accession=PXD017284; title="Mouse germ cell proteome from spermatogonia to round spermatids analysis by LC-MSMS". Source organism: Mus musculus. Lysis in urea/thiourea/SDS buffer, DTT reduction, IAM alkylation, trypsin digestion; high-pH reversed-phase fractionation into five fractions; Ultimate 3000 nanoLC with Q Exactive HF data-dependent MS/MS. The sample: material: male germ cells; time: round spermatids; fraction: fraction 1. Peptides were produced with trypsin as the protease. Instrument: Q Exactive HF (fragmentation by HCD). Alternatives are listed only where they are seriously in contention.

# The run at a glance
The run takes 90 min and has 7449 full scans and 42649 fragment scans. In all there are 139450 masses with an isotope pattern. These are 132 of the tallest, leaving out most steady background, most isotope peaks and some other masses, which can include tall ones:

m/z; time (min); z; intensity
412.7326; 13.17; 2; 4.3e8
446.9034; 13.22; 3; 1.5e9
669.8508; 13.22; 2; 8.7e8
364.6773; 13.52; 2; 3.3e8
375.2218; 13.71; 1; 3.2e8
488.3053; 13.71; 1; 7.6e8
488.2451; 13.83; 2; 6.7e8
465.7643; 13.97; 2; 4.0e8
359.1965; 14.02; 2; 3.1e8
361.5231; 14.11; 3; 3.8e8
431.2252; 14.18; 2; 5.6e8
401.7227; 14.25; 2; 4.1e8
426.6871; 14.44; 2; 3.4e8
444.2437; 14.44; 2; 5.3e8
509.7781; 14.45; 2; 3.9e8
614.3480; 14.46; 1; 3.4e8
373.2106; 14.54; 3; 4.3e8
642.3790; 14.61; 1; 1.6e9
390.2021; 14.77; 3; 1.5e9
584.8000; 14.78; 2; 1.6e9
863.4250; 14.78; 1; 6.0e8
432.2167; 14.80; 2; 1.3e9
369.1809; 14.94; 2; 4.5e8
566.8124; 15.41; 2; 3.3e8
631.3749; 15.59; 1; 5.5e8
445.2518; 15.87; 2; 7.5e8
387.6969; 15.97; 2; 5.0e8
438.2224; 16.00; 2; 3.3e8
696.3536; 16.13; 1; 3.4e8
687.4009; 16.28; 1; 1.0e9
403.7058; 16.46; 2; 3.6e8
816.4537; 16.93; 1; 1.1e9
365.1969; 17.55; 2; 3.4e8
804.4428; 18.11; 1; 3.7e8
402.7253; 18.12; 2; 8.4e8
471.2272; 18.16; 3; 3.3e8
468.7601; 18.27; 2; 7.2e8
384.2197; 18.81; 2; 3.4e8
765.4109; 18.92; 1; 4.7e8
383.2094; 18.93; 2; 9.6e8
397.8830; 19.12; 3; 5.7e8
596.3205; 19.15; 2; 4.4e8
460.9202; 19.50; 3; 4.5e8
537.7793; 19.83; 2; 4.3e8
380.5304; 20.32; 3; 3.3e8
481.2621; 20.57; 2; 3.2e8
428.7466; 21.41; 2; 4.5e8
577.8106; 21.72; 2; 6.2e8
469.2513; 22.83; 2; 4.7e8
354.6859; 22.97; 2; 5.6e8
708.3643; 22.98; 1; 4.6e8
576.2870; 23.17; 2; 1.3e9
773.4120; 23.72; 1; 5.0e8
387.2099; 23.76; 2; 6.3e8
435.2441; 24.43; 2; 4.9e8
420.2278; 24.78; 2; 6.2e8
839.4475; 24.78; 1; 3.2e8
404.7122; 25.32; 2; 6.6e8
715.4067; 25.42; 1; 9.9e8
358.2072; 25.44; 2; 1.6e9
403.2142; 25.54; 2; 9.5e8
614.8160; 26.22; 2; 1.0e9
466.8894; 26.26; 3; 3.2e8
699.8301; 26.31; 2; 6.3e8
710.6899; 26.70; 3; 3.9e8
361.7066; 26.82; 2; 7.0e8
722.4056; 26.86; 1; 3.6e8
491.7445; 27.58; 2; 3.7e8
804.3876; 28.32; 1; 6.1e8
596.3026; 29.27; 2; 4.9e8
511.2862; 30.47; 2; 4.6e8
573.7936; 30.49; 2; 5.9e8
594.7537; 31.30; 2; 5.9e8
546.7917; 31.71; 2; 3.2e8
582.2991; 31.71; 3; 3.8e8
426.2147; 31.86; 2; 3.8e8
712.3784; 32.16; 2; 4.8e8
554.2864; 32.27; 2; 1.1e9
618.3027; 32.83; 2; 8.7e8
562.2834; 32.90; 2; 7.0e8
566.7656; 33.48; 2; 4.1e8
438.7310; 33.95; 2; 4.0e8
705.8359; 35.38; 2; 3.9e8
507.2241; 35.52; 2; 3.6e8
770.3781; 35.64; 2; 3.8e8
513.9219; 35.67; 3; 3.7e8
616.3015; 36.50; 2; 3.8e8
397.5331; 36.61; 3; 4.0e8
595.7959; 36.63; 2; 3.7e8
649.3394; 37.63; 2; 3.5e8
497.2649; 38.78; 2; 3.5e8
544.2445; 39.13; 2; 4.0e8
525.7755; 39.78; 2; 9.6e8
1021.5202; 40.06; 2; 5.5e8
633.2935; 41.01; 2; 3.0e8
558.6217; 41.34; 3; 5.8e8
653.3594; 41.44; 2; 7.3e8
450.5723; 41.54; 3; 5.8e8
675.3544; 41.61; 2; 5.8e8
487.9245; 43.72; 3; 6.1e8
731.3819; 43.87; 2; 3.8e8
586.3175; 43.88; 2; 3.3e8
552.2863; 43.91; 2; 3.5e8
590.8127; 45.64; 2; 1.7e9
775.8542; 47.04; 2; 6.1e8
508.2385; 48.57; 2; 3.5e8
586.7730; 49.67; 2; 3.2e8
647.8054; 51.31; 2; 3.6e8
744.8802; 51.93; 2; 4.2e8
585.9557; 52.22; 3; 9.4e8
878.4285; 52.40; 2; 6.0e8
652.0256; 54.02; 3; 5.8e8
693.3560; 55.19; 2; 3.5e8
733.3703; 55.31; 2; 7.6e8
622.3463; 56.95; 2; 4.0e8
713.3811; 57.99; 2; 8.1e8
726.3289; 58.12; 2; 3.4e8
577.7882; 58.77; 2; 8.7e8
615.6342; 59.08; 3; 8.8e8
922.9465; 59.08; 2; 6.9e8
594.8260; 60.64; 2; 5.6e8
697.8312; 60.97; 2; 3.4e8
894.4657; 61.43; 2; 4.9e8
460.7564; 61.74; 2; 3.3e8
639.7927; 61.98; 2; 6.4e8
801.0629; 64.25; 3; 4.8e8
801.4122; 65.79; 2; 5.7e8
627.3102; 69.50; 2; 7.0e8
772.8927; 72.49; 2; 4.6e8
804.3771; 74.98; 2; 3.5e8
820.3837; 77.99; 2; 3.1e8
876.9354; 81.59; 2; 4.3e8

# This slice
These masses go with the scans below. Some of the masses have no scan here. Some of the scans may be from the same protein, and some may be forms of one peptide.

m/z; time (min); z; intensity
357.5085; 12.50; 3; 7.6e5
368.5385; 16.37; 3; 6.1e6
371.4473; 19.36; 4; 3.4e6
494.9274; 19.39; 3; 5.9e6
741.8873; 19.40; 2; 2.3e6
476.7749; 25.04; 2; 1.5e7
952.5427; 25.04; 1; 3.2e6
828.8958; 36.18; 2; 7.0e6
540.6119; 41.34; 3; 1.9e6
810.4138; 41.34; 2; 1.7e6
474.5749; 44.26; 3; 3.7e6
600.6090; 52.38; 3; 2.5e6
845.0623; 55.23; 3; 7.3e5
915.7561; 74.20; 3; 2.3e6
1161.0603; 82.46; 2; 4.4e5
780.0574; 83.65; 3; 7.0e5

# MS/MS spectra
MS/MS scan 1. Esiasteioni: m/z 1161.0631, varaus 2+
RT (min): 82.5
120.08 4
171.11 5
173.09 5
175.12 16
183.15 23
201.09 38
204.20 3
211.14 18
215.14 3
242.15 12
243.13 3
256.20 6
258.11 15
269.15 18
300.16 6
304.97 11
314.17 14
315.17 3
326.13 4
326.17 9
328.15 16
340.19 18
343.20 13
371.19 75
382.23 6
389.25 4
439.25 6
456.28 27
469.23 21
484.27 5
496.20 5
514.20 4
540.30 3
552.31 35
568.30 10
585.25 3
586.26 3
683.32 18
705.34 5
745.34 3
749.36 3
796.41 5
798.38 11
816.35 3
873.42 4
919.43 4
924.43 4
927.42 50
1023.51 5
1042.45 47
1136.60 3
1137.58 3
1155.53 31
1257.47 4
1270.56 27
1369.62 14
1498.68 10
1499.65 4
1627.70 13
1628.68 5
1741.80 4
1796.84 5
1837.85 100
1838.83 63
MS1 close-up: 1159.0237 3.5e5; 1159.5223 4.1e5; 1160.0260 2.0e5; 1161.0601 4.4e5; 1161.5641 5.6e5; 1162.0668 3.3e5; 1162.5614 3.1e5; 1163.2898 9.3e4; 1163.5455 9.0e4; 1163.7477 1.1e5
Candidate: AELGIPLEEVDLN[+0.9840]EMDYLTR
Estimated confidence: 0.99
Lower-ranked matches: none
Peak labels:
120.08 4 "?"
171.11 5 "int LG"
173.09 5 "a2"
175.12 16 "y1"
183.15 23 "int IP-CO"
201.09 38 "b2"
204.20 3 "?"
211.14 18 "int IP"
215.14 3 "int LT"
242.15 12 "?"
243.13 3 "int EL"
256.20 6 "?"
258.11 15 "?"
269.15 18 "?"
300.16 6 "int ELG"
304.97 11 "?"
314.17 14 "b3"
315.17 3 "?"
326.13 4 "?"
326.17 9 "?"
328.15 16 "?"
340.19 18 "int PLE"
343.20 13 "a4"
371.19 75 "b4"
382.23 6 "?"
389.25 4 "y3"
439.25 6 "?"
456.28 27 "a5"
469.23 21 "int PLEE"
484.27 5 "b5"
496.20 5 "?"
514.20 4 "?"
540.30 3 "?"
552.31 35 "y4"
568.30 10 "int PLEEV"
585.25 3 "?"
586.26 3 "?"
683.32 18 "int PLEEVD"
705.34 5 "?"
745.34 3 "?"
749.36 3 "?"
796.41 5 "?"
798.38 11 "y6"
816.35 3 "?"
873.42 4 "?"
919.43 4 "y15++"
924.43 4 "?"
927.42 50 "y7"
1023.51 5 "?"
1042.45 47 "y8"
1136.60 3 "?"
1137.58 3 "?"
1155.53 31 "y9"
1257.47 4 "?"
1270.56 27 "y10"
1369.62 14 "y11"
1498.68 10 "y12"
1499.65 4 "?"
1627.70 13 "y13"
1628.68 5 "?"
1741.80 4 "?"
1796.84 5 "?"
1837.85 100 "y15"
1838.83 63 "?"

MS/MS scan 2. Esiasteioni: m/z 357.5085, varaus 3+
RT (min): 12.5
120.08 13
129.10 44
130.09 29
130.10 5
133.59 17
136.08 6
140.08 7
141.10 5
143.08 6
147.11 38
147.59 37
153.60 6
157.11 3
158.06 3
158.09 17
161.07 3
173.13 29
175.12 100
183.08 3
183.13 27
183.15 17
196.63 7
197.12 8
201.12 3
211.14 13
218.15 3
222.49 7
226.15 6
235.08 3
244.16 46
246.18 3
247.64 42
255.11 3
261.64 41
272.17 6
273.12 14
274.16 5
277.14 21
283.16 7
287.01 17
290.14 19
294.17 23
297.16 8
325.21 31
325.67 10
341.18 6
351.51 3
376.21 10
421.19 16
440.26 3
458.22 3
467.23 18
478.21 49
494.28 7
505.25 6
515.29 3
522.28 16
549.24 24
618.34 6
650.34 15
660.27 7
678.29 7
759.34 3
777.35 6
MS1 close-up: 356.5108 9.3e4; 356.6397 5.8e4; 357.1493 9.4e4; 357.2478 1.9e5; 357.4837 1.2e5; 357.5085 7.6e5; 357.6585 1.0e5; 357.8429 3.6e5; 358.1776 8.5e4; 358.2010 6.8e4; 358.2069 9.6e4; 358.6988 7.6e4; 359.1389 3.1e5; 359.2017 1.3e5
Candidate: HRVEAGMDR
Estimated confidence: 0.99
Lower-ranked matches: none
Peak labels:
120.08 13 "?"
129.10 44 "?"
130.09 29 "?"
130.10 5 "?"
133.59 17 "?"
136.08 6 "?"
140.08 7 "?"
141.10 5 "?"
143.08 6 "?"
147.11 38 "?"
147.59 37 "b2++"
153.60 6 "?"
157.11 3 "y1-H2O"
158.06 3 "?"
158.09 17 "y1-NH3"
161.07 3 "?"
173.13 29 "?"
175.12 100 "y1"
183.08 3 "?"
183.13 27 "?"
183.15 17 "?"
196.63 7 "?"
197.12 8 "b3++"
201.12 3 "?"
211.14 13 "?"
218.15 3 "?"
222.49 7 "?"
226.15 6 "?"
235.08 3 "?"
244.16 46 "?"
246.18 3 "?"
247.64 42 "?"
255.11 3 "?"
261.64 41 "b4++"
272.17 6 "?"
273.12 14 "y2-NH3"
274.16 5 "?"
277.14 21 "b2-NH3"
283.16 7 "?"
287.01 17 "?"
290.14 19 "y2"
294.17 23 "b2"
297.16 8 "b5++"
325.21 31 "?"
325.67 10 "b6++"
341.18 6 "?"
351.51 3 "precursor-H2O+++"
376.21 10 "b3-NH3"
421.19 16 "y3"
440.26 3 "?"
458.22 3 "?"
467.23 18 "y8++"
478.21 49 "y4"
494.28 7 "a4"
505.25 6 "b4-NH3"
515.29 3 "?"
522.28 16 "b4"
549.24 24 "y5"
618.34 6 "?"
650.34 15 "b6"
660.27 7 "y6-H2O"
678.29 7 "y6"
759.34 3 "y7-H2O"
777.35 6 "y7"

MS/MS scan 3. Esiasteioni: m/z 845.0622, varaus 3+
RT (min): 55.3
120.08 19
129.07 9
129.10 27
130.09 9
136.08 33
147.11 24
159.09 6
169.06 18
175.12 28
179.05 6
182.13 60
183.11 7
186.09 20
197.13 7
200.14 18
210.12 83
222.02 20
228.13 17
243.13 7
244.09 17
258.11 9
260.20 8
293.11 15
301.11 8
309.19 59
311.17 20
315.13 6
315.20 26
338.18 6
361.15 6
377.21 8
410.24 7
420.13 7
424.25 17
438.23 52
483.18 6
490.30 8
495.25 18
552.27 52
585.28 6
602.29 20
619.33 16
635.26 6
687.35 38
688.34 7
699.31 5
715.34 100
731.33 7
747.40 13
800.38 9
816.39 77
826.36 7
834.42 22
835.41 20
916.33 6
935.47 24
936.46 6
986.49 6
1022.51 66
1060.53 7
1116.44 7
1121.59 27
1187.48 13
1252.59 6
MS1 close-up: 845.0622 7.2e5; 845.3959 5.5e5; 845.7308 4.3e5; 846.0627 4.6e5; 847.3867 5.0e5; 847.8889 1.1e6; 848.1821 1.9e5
Candidate: GQDQAVVDHTETMVSTSQELTTR
Estimated confidence: 0.99
Lower-ranked matches: none
Peak labels:
120.08 19 "?"
129.07 9 "?"
129.10 27 "?"
130.09 9 "?"
136.08 33 "?"
147.11 24 "?"
159.09 6 "?"
169.06 18 "b2-NH3"
175.12 28 "y1"
179.05 6 "?"
182.13 60 "?"
183.11 7 "?"
186.09 20 "b2"
197.13 7 "?"
200.14 18 "?"
210.12 83 "?"
222.02 20 "?"
228.13 17 "?"
243.13 7 "?"
244.09 17 "?"
258.11 9 "?"
260.20 8 "?"
293.11 15 "?"
301.11 8 "b3"
309.19 59 "?"
311.17 20 "?"
315.13 6 "int DQA"
315.20 26 "?"
338.18 6 "?"
361.15 6 "?"
377.21 8 "y3"
410.24 7 "?"
420.13 7 "?"
424.25 17 "?"
438.23 52 "?"
483.18 6 "b5-NH3"
490.30 8 "y4"
495.25 18 "?"
552.27 52 "?"
585.28 6 "?"
602.29 20 "?"
619.33 16 "y5"
635.26 6 "?"
687.35 38 "?"
688.34 7 "?"
699.31 5 "?"
715.34 100 "?"
731.33 7 "?"
747.40 13 "y6"
800.38 9 "?"
816.39 77 "?"
826.36 7 "?"
834.42 22 "y7"
835.41 20 "?"
916.33 6 "?"
935.47 24 "y8"
936.46 6 "?"
986.49 6 "?"
1022.51 66 "y9"
1060.53 7 "?"
1116.44 7 "?"
1121.59 27 "y10"
1187.48 13 "?"
1252.59 6 "y11"

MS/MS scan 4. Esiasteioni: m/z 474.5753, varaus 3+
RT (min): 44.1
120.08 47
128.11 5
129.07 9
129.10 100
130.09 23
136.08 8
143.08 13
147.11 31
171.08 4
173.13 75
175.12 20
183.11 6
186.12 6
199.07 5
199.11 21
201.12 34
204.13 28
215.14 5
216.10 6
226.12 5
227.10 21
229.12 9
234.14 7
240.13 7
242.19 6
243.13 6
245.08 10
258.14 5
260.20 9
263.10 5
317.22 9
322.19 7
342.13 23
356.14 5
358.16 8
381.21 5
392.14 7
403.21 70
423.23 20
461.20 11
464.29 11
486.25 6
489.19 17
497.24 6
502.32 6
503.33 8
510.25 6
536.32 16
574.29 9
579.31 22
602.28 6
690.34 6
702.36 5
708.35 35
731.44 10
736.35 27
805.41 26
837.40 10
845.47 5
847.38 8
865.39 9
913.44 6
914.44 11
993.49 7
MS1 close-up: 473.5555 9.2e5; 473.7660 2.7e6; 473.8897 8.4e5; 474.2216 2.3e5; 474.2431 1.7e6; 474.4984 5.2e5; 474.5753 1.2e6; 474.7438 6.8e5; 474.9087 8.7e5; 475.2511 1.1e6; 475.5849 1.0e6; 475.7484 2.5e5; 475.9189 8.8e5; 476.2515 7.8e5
Candidate: SLDIKEPEEFSK
Estimated confidence: 0.99
Lower-ranked matches: none
Peak labels:
120.08 47 "imm. F"
128.11 5 "?"
129.07 9 "?"
129.10 100 "y1-H2O"
130.09 23 "y1-NH3"
136.08 8 "?"
143.08 13 "?"
147.11 31 "y1"
171.08 4 "?"
173.13 75 "a2"
175.12 20 "?"
183.11 6 "b2-H2O"
186.12 6 "?"
199.07 5 "?"
199.11 21 "?"
201.12 34 "b2"
204.13 28 "?"
215.14 5 "?"
216.10 6 "?"
226.12 5 "?"
227.10 21 "?"
229.12 9 "?"
234.14 7 "y2"
240.13 7 "?"
242.19 6 "?"
243.13 6 "?"
245.08 10 "?"
258.14 5 "?"
260.20 9 "?"
263.10 5 "?"
317.22 9 "?"
322.19 7 "?"
342.13 23 "?"
356.14 5 "int EPE"
358.16 8 "?"
381.21 5 "y3"
392.14 7 "?"
403.21 70 "?"
423.23 20 "?"
461.20 11 "?"
464.29 11 "?"
486.25 6 "int DIKE"
489.19 17 "?"
497.24 6 "y8++"
502.32 6 "?"
503.33 8 "?"
510.25 6 "y4"
536.32 16 "?"
574.29 9 "?"
579.31 22 "?"
602.28 6 "?"
690.34 6 "?"
702.36 5 "?"
708.35 35 "?"
731.44 10 "?"
736.35 27 "y6"
805.41 26 "?"
837.40 10 "?"
845.47 5 "?"
847.38 8 "y7-H2O"
865.39 9 "y7"
913.44 6 "?"
914.44 11 "?"
993.49 7 "y8"

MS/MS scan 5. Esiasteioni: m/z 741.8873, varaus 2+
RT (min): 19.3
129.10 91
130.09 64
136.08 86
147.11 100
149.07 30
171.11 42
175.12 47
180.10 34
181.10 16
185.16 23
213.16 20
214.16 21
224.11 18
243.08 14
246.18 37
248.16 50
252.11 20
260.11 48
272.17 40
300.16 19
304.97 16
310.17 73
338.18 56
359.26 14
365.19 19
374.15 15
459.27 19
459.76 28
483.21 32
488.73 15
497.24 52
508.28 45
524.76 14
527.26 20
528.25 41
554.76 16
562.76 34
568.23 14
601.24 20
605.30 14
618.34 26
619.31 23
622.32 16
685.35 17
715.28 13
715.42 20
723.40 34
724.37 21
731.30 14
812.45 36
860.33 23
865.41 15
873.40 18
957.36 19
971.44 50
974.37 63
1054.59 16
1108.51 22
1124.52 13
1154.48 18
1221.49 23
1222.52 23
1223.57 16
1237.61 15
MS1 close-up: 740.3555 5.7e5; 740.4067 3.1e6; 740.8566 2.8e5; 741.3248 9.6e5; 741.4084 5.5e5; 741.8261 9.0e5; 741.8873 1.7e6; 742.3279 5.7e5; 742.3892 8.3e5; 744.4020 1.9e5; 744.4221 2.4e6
Candidate: LGEENKGHQMLVK
Estimated confidence: 0.99
Lower-ranked matches: none
Peak labels:
129.10 91 "y1-H2O"
130.09 64 "y1-NH3"
136.08 86 "?"
147.11 100 "y1"
149.07 30 "?"
171.11 42 "b2"
175.12 47 "?"
180.10 34 "?"
181.10 16 "?"
185.16 23 "?"
213.16 20 "?"
214.16 21 "?"
224.11 18 "?"
243.08 14 "?"
246.18 37 "y2"
248.16 50 "?"
252.11 20 "?"
260.11 48 "?"
272.17 40 "?"
300.16 19 "b3"
304.97 16 "?"
310.17 73 "?"
338.18 56 "?"
359.26 14 "y3"
365.19 19 "?"
374.15 15 "?"
459.27 19 "?"
459.76 28 "?"
483.21 32 "?"
488.73 15 "b9-NH3++"
497.24 52 "b9++"
508.28 45 "?"
524.76 14 "?"
527.26 20 "?"
528.25 41 "?"
554.76 16 "?"
562.76 34 "b10++"
568.23 14 "?"
601.24 20 "?"
605.30 14 "?"
618.34 26 "?"
619.31 23 "b11++"
622.32 16 "?"
685.35 17 "y12++"
715.28 13 "?"
715.42 20 "?"
723.40 34 "?"
724.37 21 "?"
731.30 14 "?"
812.45 36 "y7"
860.33 23 "?"
865.41 15 "b8"
873.40 18 "?"
957.36 19 "?"
971.44 50 "?"
974.37 63 "?"
1054.59 16 "y9"
1108.51 22 "?"
1124.52 13 "b10"
1154.48 18 "?"
1221.49 23 "?"
1222.52 23 "?"
1223.57 16 "?"
1237.61 15 "b11"
Likely also present: MQNHGYENPTYK [z=2] - b2 260.11, y2 310.17, b3 374.15, y4 508.28, b7 860.33, y8 971.44, b8 974.37, y9 1108.51

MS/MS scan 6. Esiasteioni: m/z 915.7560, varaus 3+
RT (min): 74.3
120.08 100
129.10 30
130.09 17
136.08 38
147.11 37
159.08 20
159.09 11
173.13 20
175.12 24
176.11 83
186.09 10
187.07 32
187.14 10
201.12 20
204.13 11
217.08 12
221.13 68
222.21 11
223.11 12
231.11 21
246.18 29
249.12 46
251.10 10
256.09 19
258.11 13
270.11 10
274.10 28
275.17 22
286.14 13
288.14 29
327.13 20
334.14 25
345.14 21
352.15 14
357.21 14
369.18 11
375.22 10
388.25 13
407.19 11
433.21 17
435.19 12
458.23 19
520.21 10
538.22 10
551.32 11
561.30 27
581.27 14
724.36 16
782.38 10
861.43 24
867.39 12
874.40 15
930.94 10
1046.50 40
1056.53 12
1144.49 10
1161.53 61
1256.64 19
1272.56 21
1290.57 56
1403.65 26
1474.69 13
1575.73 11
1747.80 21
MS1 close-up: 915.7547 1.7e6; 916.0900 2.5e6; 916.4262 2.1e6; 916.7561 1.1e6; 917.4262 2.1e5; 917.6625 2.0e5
Candidate: FTGESYTVLGDTAIEN[+0.9840]GQHYWEVK
Estimated confidence: 0.99
Lower-ranked matches: none
Peak labels:
120.08 100 "imm. F"
129.10 30 "y1-H2O"
130.09 17 "y1-NH3"
136.08 38 "imm. Y"
147.11 37 "y1"
159.08 20 "int TG"
159.09 11 "imm. W"
173.13 20 "int TV-CO"
175.12 24 "?"
176.11 83 "?"
186.09 10 "?"
187.07 32 "int GE"
187.14 10 "?"
201.12 20 "int TV"
204.13 11 "?"
217.08 12 "int ES"
221.13 68 "a2"
222.21 11 "?"
223.11 12 "int SY-CO"
231.11 21 "b2-H2O"
246.18 29 "y2"
249.12 46 "b2"
251.10 10 "int SY"
256.09 19 "int GES-H2O"
258.11 13 "?"
270.11 10 "?"
274.10 28 "int GES"
275.17 22 "?"
286.14 13 "int LGD"
288.14 29 "b3-H2O"
327.13 20 "?"
334.14 25 "int SYT-H2O"
345.14 21 "int GDTA"
352.15 14 "int SYT"
357.21 14 "y3-H2O"
369.18 11 "?"
375.22 10 "y3"
388.25 13 "?"
407.19 11 "a4"
433.21 17 "?"
435.19 12 "b4"
458.23 19 "?"
520.21 10 "?"
538.22 10 "?"
551.32 11 "?"
561.30 27 "y4"
581.27 14 "y9++"
724.36 16 "y5"
782.38 10 "?"
861.43 24 "y6"
867.39 12 "b8-H2O"
874.40 15 "y15++"
930.94 10 "y16++"
1046.50 40 "y8"
1056.53 12 "?"
1144.49 10 "y9-NH3"
1161.53 61 "y9"
1256.64 19 "?"
1272.56 21 "y10-H2O"
1290.57 56 "y10"
1403.65 26 "y11"
1474.69 13 "y12"
1575.73 11 "y13"
1747.80 21 "y15"

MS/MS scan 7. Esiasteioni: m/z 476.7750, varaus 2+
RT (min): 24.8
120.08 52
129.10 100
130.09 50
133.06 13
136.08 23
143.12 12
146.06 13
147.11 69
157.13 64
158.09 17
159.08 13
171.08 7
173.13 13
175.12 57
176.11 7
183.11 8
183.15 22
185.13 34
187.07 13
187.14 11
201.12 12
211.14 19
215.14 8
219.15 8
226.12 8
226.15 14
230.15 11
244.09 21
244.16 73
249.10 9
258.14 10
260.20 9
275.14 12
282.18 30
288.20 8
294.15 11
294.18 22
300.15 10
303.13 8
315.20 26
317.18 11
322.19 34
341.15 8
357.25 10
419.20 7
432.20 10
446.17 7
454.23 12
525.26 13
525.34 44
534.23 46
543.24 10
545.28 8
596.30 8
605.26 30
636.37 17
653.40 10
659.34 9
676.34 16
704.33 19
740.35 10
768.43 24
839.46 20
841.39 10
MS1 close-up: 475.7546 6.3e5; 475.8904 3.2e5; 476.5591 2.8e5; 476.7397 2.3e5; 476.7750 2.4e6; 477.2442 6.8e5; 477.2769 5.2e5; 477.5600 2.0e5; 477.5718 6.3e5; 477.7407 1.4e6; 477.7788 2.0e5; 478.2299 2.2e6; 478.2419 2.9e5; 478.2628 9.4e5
Candidate: LADQPLAPK
Estimated confidence: 0.99
Lower-ranked matches: none
Peak labels:
120.08 52 "?"
129.10 100 "y1-H2O"
130.09 50 "y1-NH3"
133.06 13 "?"
136.08 23 "?"
143.12 12 "?"
146.06 13 "?"
147.11 69 "y1"
157.13 64 "a2"
158.09 17 "?"
159.08 13 "?"
171.08 7 "?"
173.13 13 "?"
175.12 57 "?"
176.11 7 "?"
183.11 8 "?"
183.15 22 "?"
185.13 34 "b2"
187.07 13 "?"
187.14 11 "?"
201.12 12 "?"
211.14 19 "?"
215.14 8 "?"
219.15 8 "?"
226.12 8 "?"
226.15 14 "y2-H2O"
230.15 11 "?"
244.09 21 "?"
244.16 73 "y2"
249.10 9 "?"
258.14 10 "?"
260.20 9 "?"
275.14 12 "?"
282.18 30 "int PLA"
288.20 8 "?"
294.15 11 "?"
294.18 22 "?"
300.15 10 "b3"
303.13 8 "?"
315.20 26 "y3"
317.18 11 "?"
322.19 34 "?"
341.15 8 "int DQP"
357.25 10 "?"
419.20 7 "?"
432.20 10 "?"
446.17 7 "?"
454.23 12 "int DQPL"
525.26 13 "b5"
525.34 44 "y5"
534.23 46 "?"
543.24 10 "?"
545.28 8 "?"
596.30 8 "?"
605.26 30 "?"
636.37 17 "y6-NH3"
653.40 10 "y6"
659.34 9 "?"
676.34 16 "?"
704.33 19 "?"
740.35 10 "?"
768.43 24 "y7"
839.46 20 "y8"
841.39 10 "?"

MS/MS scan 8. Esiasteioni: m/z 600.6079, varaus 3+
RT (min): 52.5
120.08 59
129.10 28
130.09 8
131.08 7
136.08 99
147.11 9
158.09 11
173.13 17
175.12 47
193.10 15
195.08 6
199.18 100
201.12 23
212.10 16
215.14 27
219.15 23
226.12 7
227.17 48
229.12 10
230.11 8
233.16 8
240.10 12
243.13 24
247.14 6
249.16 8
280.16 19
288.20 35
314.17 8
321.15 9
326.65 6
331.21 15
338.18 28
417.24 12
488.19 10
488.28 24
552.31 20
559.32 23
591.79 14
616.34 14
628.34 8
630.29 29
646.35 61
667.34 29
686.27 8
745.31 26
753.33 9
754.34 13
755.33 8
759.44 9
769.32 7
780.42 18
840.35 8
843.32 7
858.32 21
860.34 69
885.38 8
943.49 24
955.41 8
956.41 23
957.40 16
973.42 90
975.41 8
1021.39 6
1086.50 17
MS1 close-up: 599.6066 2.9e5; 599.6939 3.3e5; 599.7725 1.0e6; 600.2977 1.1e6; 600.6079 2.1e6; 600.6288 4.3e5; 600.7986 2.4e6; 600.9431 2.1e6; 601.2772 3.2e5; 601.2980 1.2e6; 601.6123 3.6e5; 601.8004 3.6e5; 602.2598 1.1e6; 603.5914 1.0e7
Candidate: none found

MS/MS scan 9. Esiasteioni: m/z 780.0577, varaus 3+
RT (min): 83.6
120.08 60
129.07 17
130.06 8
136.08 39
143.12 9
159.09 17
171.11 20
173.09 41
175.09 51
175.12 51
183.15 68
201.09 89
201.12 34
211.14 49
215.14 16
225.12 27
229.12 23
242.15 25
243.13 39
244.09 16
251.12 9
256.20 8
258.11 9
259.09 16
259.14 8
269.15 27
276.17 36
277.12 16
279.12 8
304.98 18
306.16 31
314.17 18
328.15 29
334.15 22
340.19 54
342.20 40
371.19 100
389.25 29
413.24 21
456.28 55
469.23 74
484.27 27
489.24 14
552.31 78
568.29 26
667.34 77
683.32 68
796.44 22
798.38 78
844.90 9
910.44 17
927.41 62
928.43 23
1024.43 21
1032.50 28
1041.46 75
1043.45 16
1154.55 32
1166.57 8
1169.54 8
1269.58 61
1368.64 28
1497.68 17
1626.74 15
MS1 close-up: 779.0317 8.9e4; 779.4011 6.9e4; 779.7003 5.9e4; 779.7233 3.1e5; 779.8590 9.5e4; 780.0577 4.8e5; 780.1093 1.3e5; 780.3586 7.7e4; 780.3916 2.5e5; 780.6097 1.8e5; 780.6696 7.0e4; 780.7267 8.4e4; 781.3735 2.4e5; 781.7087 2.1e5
Candidate: AELGIP[+15.9949]LEEVDLNEMDYLTR selected as M+2
Estimated confidence: 0.90
Lower-ranked matches: none
Peak labels:
120.08 60 "?"
129.07 17 "?"
130.06 8 "?"
136.08 39 "imm. Y"
143.12 9 "int LG-CO"
159.09 17 "?"
171.11 20 "int LG"
173.09 41 "a2"
175.09 51 "?"
175.12 51 "y1"
183.15 68 "?"
201.09 89 "b2"
201.12 34 "int EV-CO"
211.14 49 "?"
215.14 16 "int LT"
225.12 27 "int EL-H2O"
229.12 23 "int EV"
242.15 25 "?"
243.13 39 "int EL"
244.09 16 "int NE"
251.12 9 "?"
256.20 8 "?"
258.11 9 "?"
259.09 16 "int EE"
259.14 8 "y2-NH3"
269.15 27 "?"
276.17 36 "y2"
277.12 16 "?"
279.12 8 "?"
304.98 18 "?"
306.16 31 "?"
314.17 18 "b3"
328.15 29 "?"
334.15 22 "?"
340.19 54 "?"
342.20 40 "?"
371.19 100 "b4"
389.25 29 "y3"
413.24 21 "int ELGI"
456.28 55 "a5"
469.23 74 "?"
484.27 27 "b5"
489.24 14 "?"
552.31 78 "y4"
568.29 26 "?"
667.34 77 "y5"
683.32 68 "?"
796.44 22 "?"
798.38 78 "y6"
844.90 9 "?"
910.44 17 "?"
927.41 62 "y7"
928.43 23 "?"
1024.43 21 "y8-NH3"
1032.50 28 "?"
1041.46 75 "y8"
1043.45 16 "?"
1154.55 32 "y9"
1166.57 8 "?"
1169.54 8 "?"
1269.58 61 "y10"
1368.64 28 "y11"
1497.68 17 "y12"
1626.74 15 "y13"

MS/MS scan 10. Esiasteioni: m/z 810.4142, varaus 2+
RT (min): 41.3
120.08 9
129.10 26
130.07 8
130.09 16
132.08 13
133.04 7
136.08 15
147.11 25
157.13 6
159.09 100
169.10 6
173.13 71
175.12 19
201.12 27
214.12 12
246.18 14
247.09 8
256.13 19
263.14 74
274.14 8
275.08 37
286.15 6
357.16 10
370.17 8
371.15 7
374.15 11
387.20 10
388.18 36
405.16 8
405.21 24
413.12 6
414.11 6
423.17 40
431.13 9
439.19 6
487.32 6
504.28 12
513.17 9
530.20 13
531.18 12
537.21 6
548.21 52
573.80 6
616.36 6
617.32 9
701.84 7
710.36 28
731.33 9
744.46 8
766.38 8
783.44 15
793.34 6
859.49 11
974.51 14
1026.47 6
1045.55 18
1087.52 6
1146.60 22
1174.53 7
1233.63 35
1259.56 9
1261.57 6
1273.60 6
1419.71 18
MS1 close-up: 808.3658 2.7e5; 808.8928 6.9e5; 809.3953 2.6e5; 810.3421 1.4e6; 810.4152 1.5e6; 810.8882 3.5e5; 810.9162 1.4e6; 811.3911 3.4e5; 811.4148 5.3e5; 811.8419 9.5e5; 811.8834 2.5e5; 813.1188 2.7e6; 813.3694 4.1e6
Candidate: TVWSTADDKEQLVK
Estimated confidence: 0.99
Lower-ranked matches: none
Peak labels:
120.08 9 "?"
129.10 26 "y1-H2O"
130.07 8 "?"
130.09 16 "y1-NH3"
132.08 13 "?"
133.04 7 "?"
136.08 15 "?"
147.11 25 "y1"
157.13 6 "?"
159.09 100 "imm. W"
169.10 6 "?"
173.13 71 "a2"
175.12 19 "?"
201.12 27 "b2"
214.12 12 "?"
246.18 14 "y2"
247.09 8 "?"
256.13 19 "?"
263.14 74 "?"
274.14 8 "?"
275.08 37 "?"
286.15 6 "int VW"
357.16 10 "?"
370.17 8 "?"
371.15 7 "?"
374.15 11 "?"
387.20 10 "b3"
388.18 36 "?"
405.16 8 "?"
405.21 24 "?"
413.12 6 "?"
414.11 6 "?"
423.17 40 "?"
431.13 9 "?"
439.19 6 "?"
487.32 6 "y4"
504.28 12 "?"
513.17 9 "?"
530.20 13 "?"
531.18 12 "?"
537.21 6 "?"
548.21 52 "?"
573.80 6 "y10++"
616.36 6 "y5"
617.32 9 "y11++"
701.84 7 "y12-NH3++"
710.36 28 "y12++"
731.33 9 "?"
744.46 8 "y6"
766.38 8 "?"
783.44 15 "?"
793.34 6 "?"
859.49 11 "y7"
974.51 14 "y8"
1026.47 6 "?"
1045.55 18 "y9"
1087.52 6 "?"
1146.60 22 "y10"
1174.53 7 "?"
1233.63 35 "y11"
1259.56 9 "?"
1261.57 6 "b11"
1273.60 6 "?"
1419.71 18 "y12"

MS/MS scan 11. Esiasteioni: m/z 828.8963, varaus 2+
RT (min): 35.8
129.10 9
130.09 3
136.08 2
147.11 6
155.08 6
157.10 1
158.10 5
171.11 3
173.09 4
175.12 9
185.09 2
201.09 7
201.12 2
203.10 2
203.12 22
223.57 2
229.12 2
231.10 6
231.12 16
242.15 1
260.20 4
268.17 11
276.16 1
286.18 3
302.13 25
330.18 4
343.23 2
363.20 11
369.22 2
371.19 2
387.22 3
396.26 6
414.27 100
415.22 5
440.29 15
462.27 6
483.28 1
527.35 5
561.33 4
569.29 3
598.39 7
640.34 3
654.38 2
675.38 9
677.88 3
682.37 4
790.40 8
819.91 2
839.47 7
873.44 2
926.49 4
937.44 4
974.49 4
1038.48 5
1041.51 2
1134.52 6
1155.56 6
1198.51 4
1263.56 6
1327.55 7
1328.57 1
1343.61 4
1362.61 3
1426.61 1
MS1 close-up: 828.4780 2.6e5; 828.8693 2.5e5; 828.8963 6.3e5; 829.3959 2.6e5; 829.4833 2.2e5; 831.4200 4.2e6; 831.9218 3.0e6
Candidate: AELGMNDSPSQSPPVK
Estimated confidence: 0.99
Lower-ranked matches: none
Peak labels:
129.10 9 "y1-H2O"
130.09 3 "y1-NH3"
136.08 2 "?"
147.11 6 "y1"
155.08 6 "?"
157.10 1 "?"
158.10 5 "?"
171.11 3 "?"
173.09 4 "a2"
175.12 9 "?"
185.09 2 "?"
201.09 7 "b2"
201.12 2 "?"
203.10 2 "?"
203.12 22 "?"
223.57 2 "?"
229.12 2 "?"
231.10 6 "?"
231.12 16 "?"
242.15 1 "?"
260.20 4 "?"
268.17 11 "?"
276.16 1 "?"
286.18 3 "a3"
302.13 25 "?"
330.18 4 "?"
343.23 2 "y3"
363.20 11 "?"
369.22 2 "?"
371.19 2 "b4"
387.22 3 "?"
396.26 6 "?"
414.27 100 "?"
415.22 5 "?"
440.29 15 "y4"
462.27 6 "?"
483.28 1 "?"
527.35 5 "?"
561.33 4 "?"
569.29 3 "?"
598.39 7 "?"
640.34 3 "?"
654.38 2 "?"
675.38 9 "?"
677.88 3 "?"
682.37 4 "?"
790.40 8 "?"
819.91 2 "?"
839.47 7 "y8"
873.44 2 "?"
926.49 4 "y9"
937.44 4 "?"
974.49 4 "?"
1038.48 5 "?"
1041.51 2 "y10"
1134.52 6 "?"
1155.56 6 "y11"
1198.51 4 "?"
1263.56 6 "?"
1327.55 7 "?"
1328.57 1 "?"
1343.61 4 "y13"
1362.61 3 "?"
1426.61 1 "?"

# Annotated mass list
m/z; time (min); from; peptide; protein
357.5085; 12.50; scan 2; HRVEAGMDR; Afdn
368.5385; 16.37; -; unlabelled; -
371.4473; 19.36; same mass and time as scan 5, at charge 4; LGEENKGHQMLVK; Cherp
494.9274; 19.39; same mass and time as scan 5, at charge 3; LGEENKGHQMLVK; Cherp
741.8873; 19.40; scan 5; LGEENKGHQMLVK; Cherp
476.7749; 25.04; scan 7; LADQPLAPK; Ubl7
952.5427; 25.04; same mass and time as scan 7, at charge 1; LADQPLAPK; Ubl7
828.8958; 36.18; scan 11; AELGMNDSPSQSPPVK; Acss2
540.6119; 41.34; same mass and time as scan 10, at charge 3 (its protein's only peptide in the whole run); TVWSTADDKEQLVK; Spint2 (rests on one peptide)
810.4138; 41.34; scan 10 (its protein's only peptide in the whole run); TVWSTADDKEQLVK; Spint2 (rests on one peptide)
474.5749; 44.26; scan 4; SLDIKEPEEFSK; Fsd1l
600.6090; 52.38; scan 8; unlabelled; -
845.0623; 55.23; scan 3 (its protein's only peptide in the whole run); GQDQAVVDHTETMVSTSQELTTR; Kdm4d (rests on one peptide)
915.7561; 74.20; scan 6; FTGESYTVLGDTAIEN[+0.9840]GQHYWEVK; Fsd1l
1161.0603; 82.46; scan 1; AELGIPLEEVDLN[+0.9840]EMDYLTR; Idi1
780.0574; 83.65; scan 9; AELGIP[+15.9949]LEEVDLNEMDYLTR selected as M+2; Idi1

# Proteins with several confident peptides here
- Scans 4 and 6: 2 peptides of FSD1-like protein (Fsd1l, Q8BYN5). These scans cover residues 104-115 and 345-368 of its 507 residues.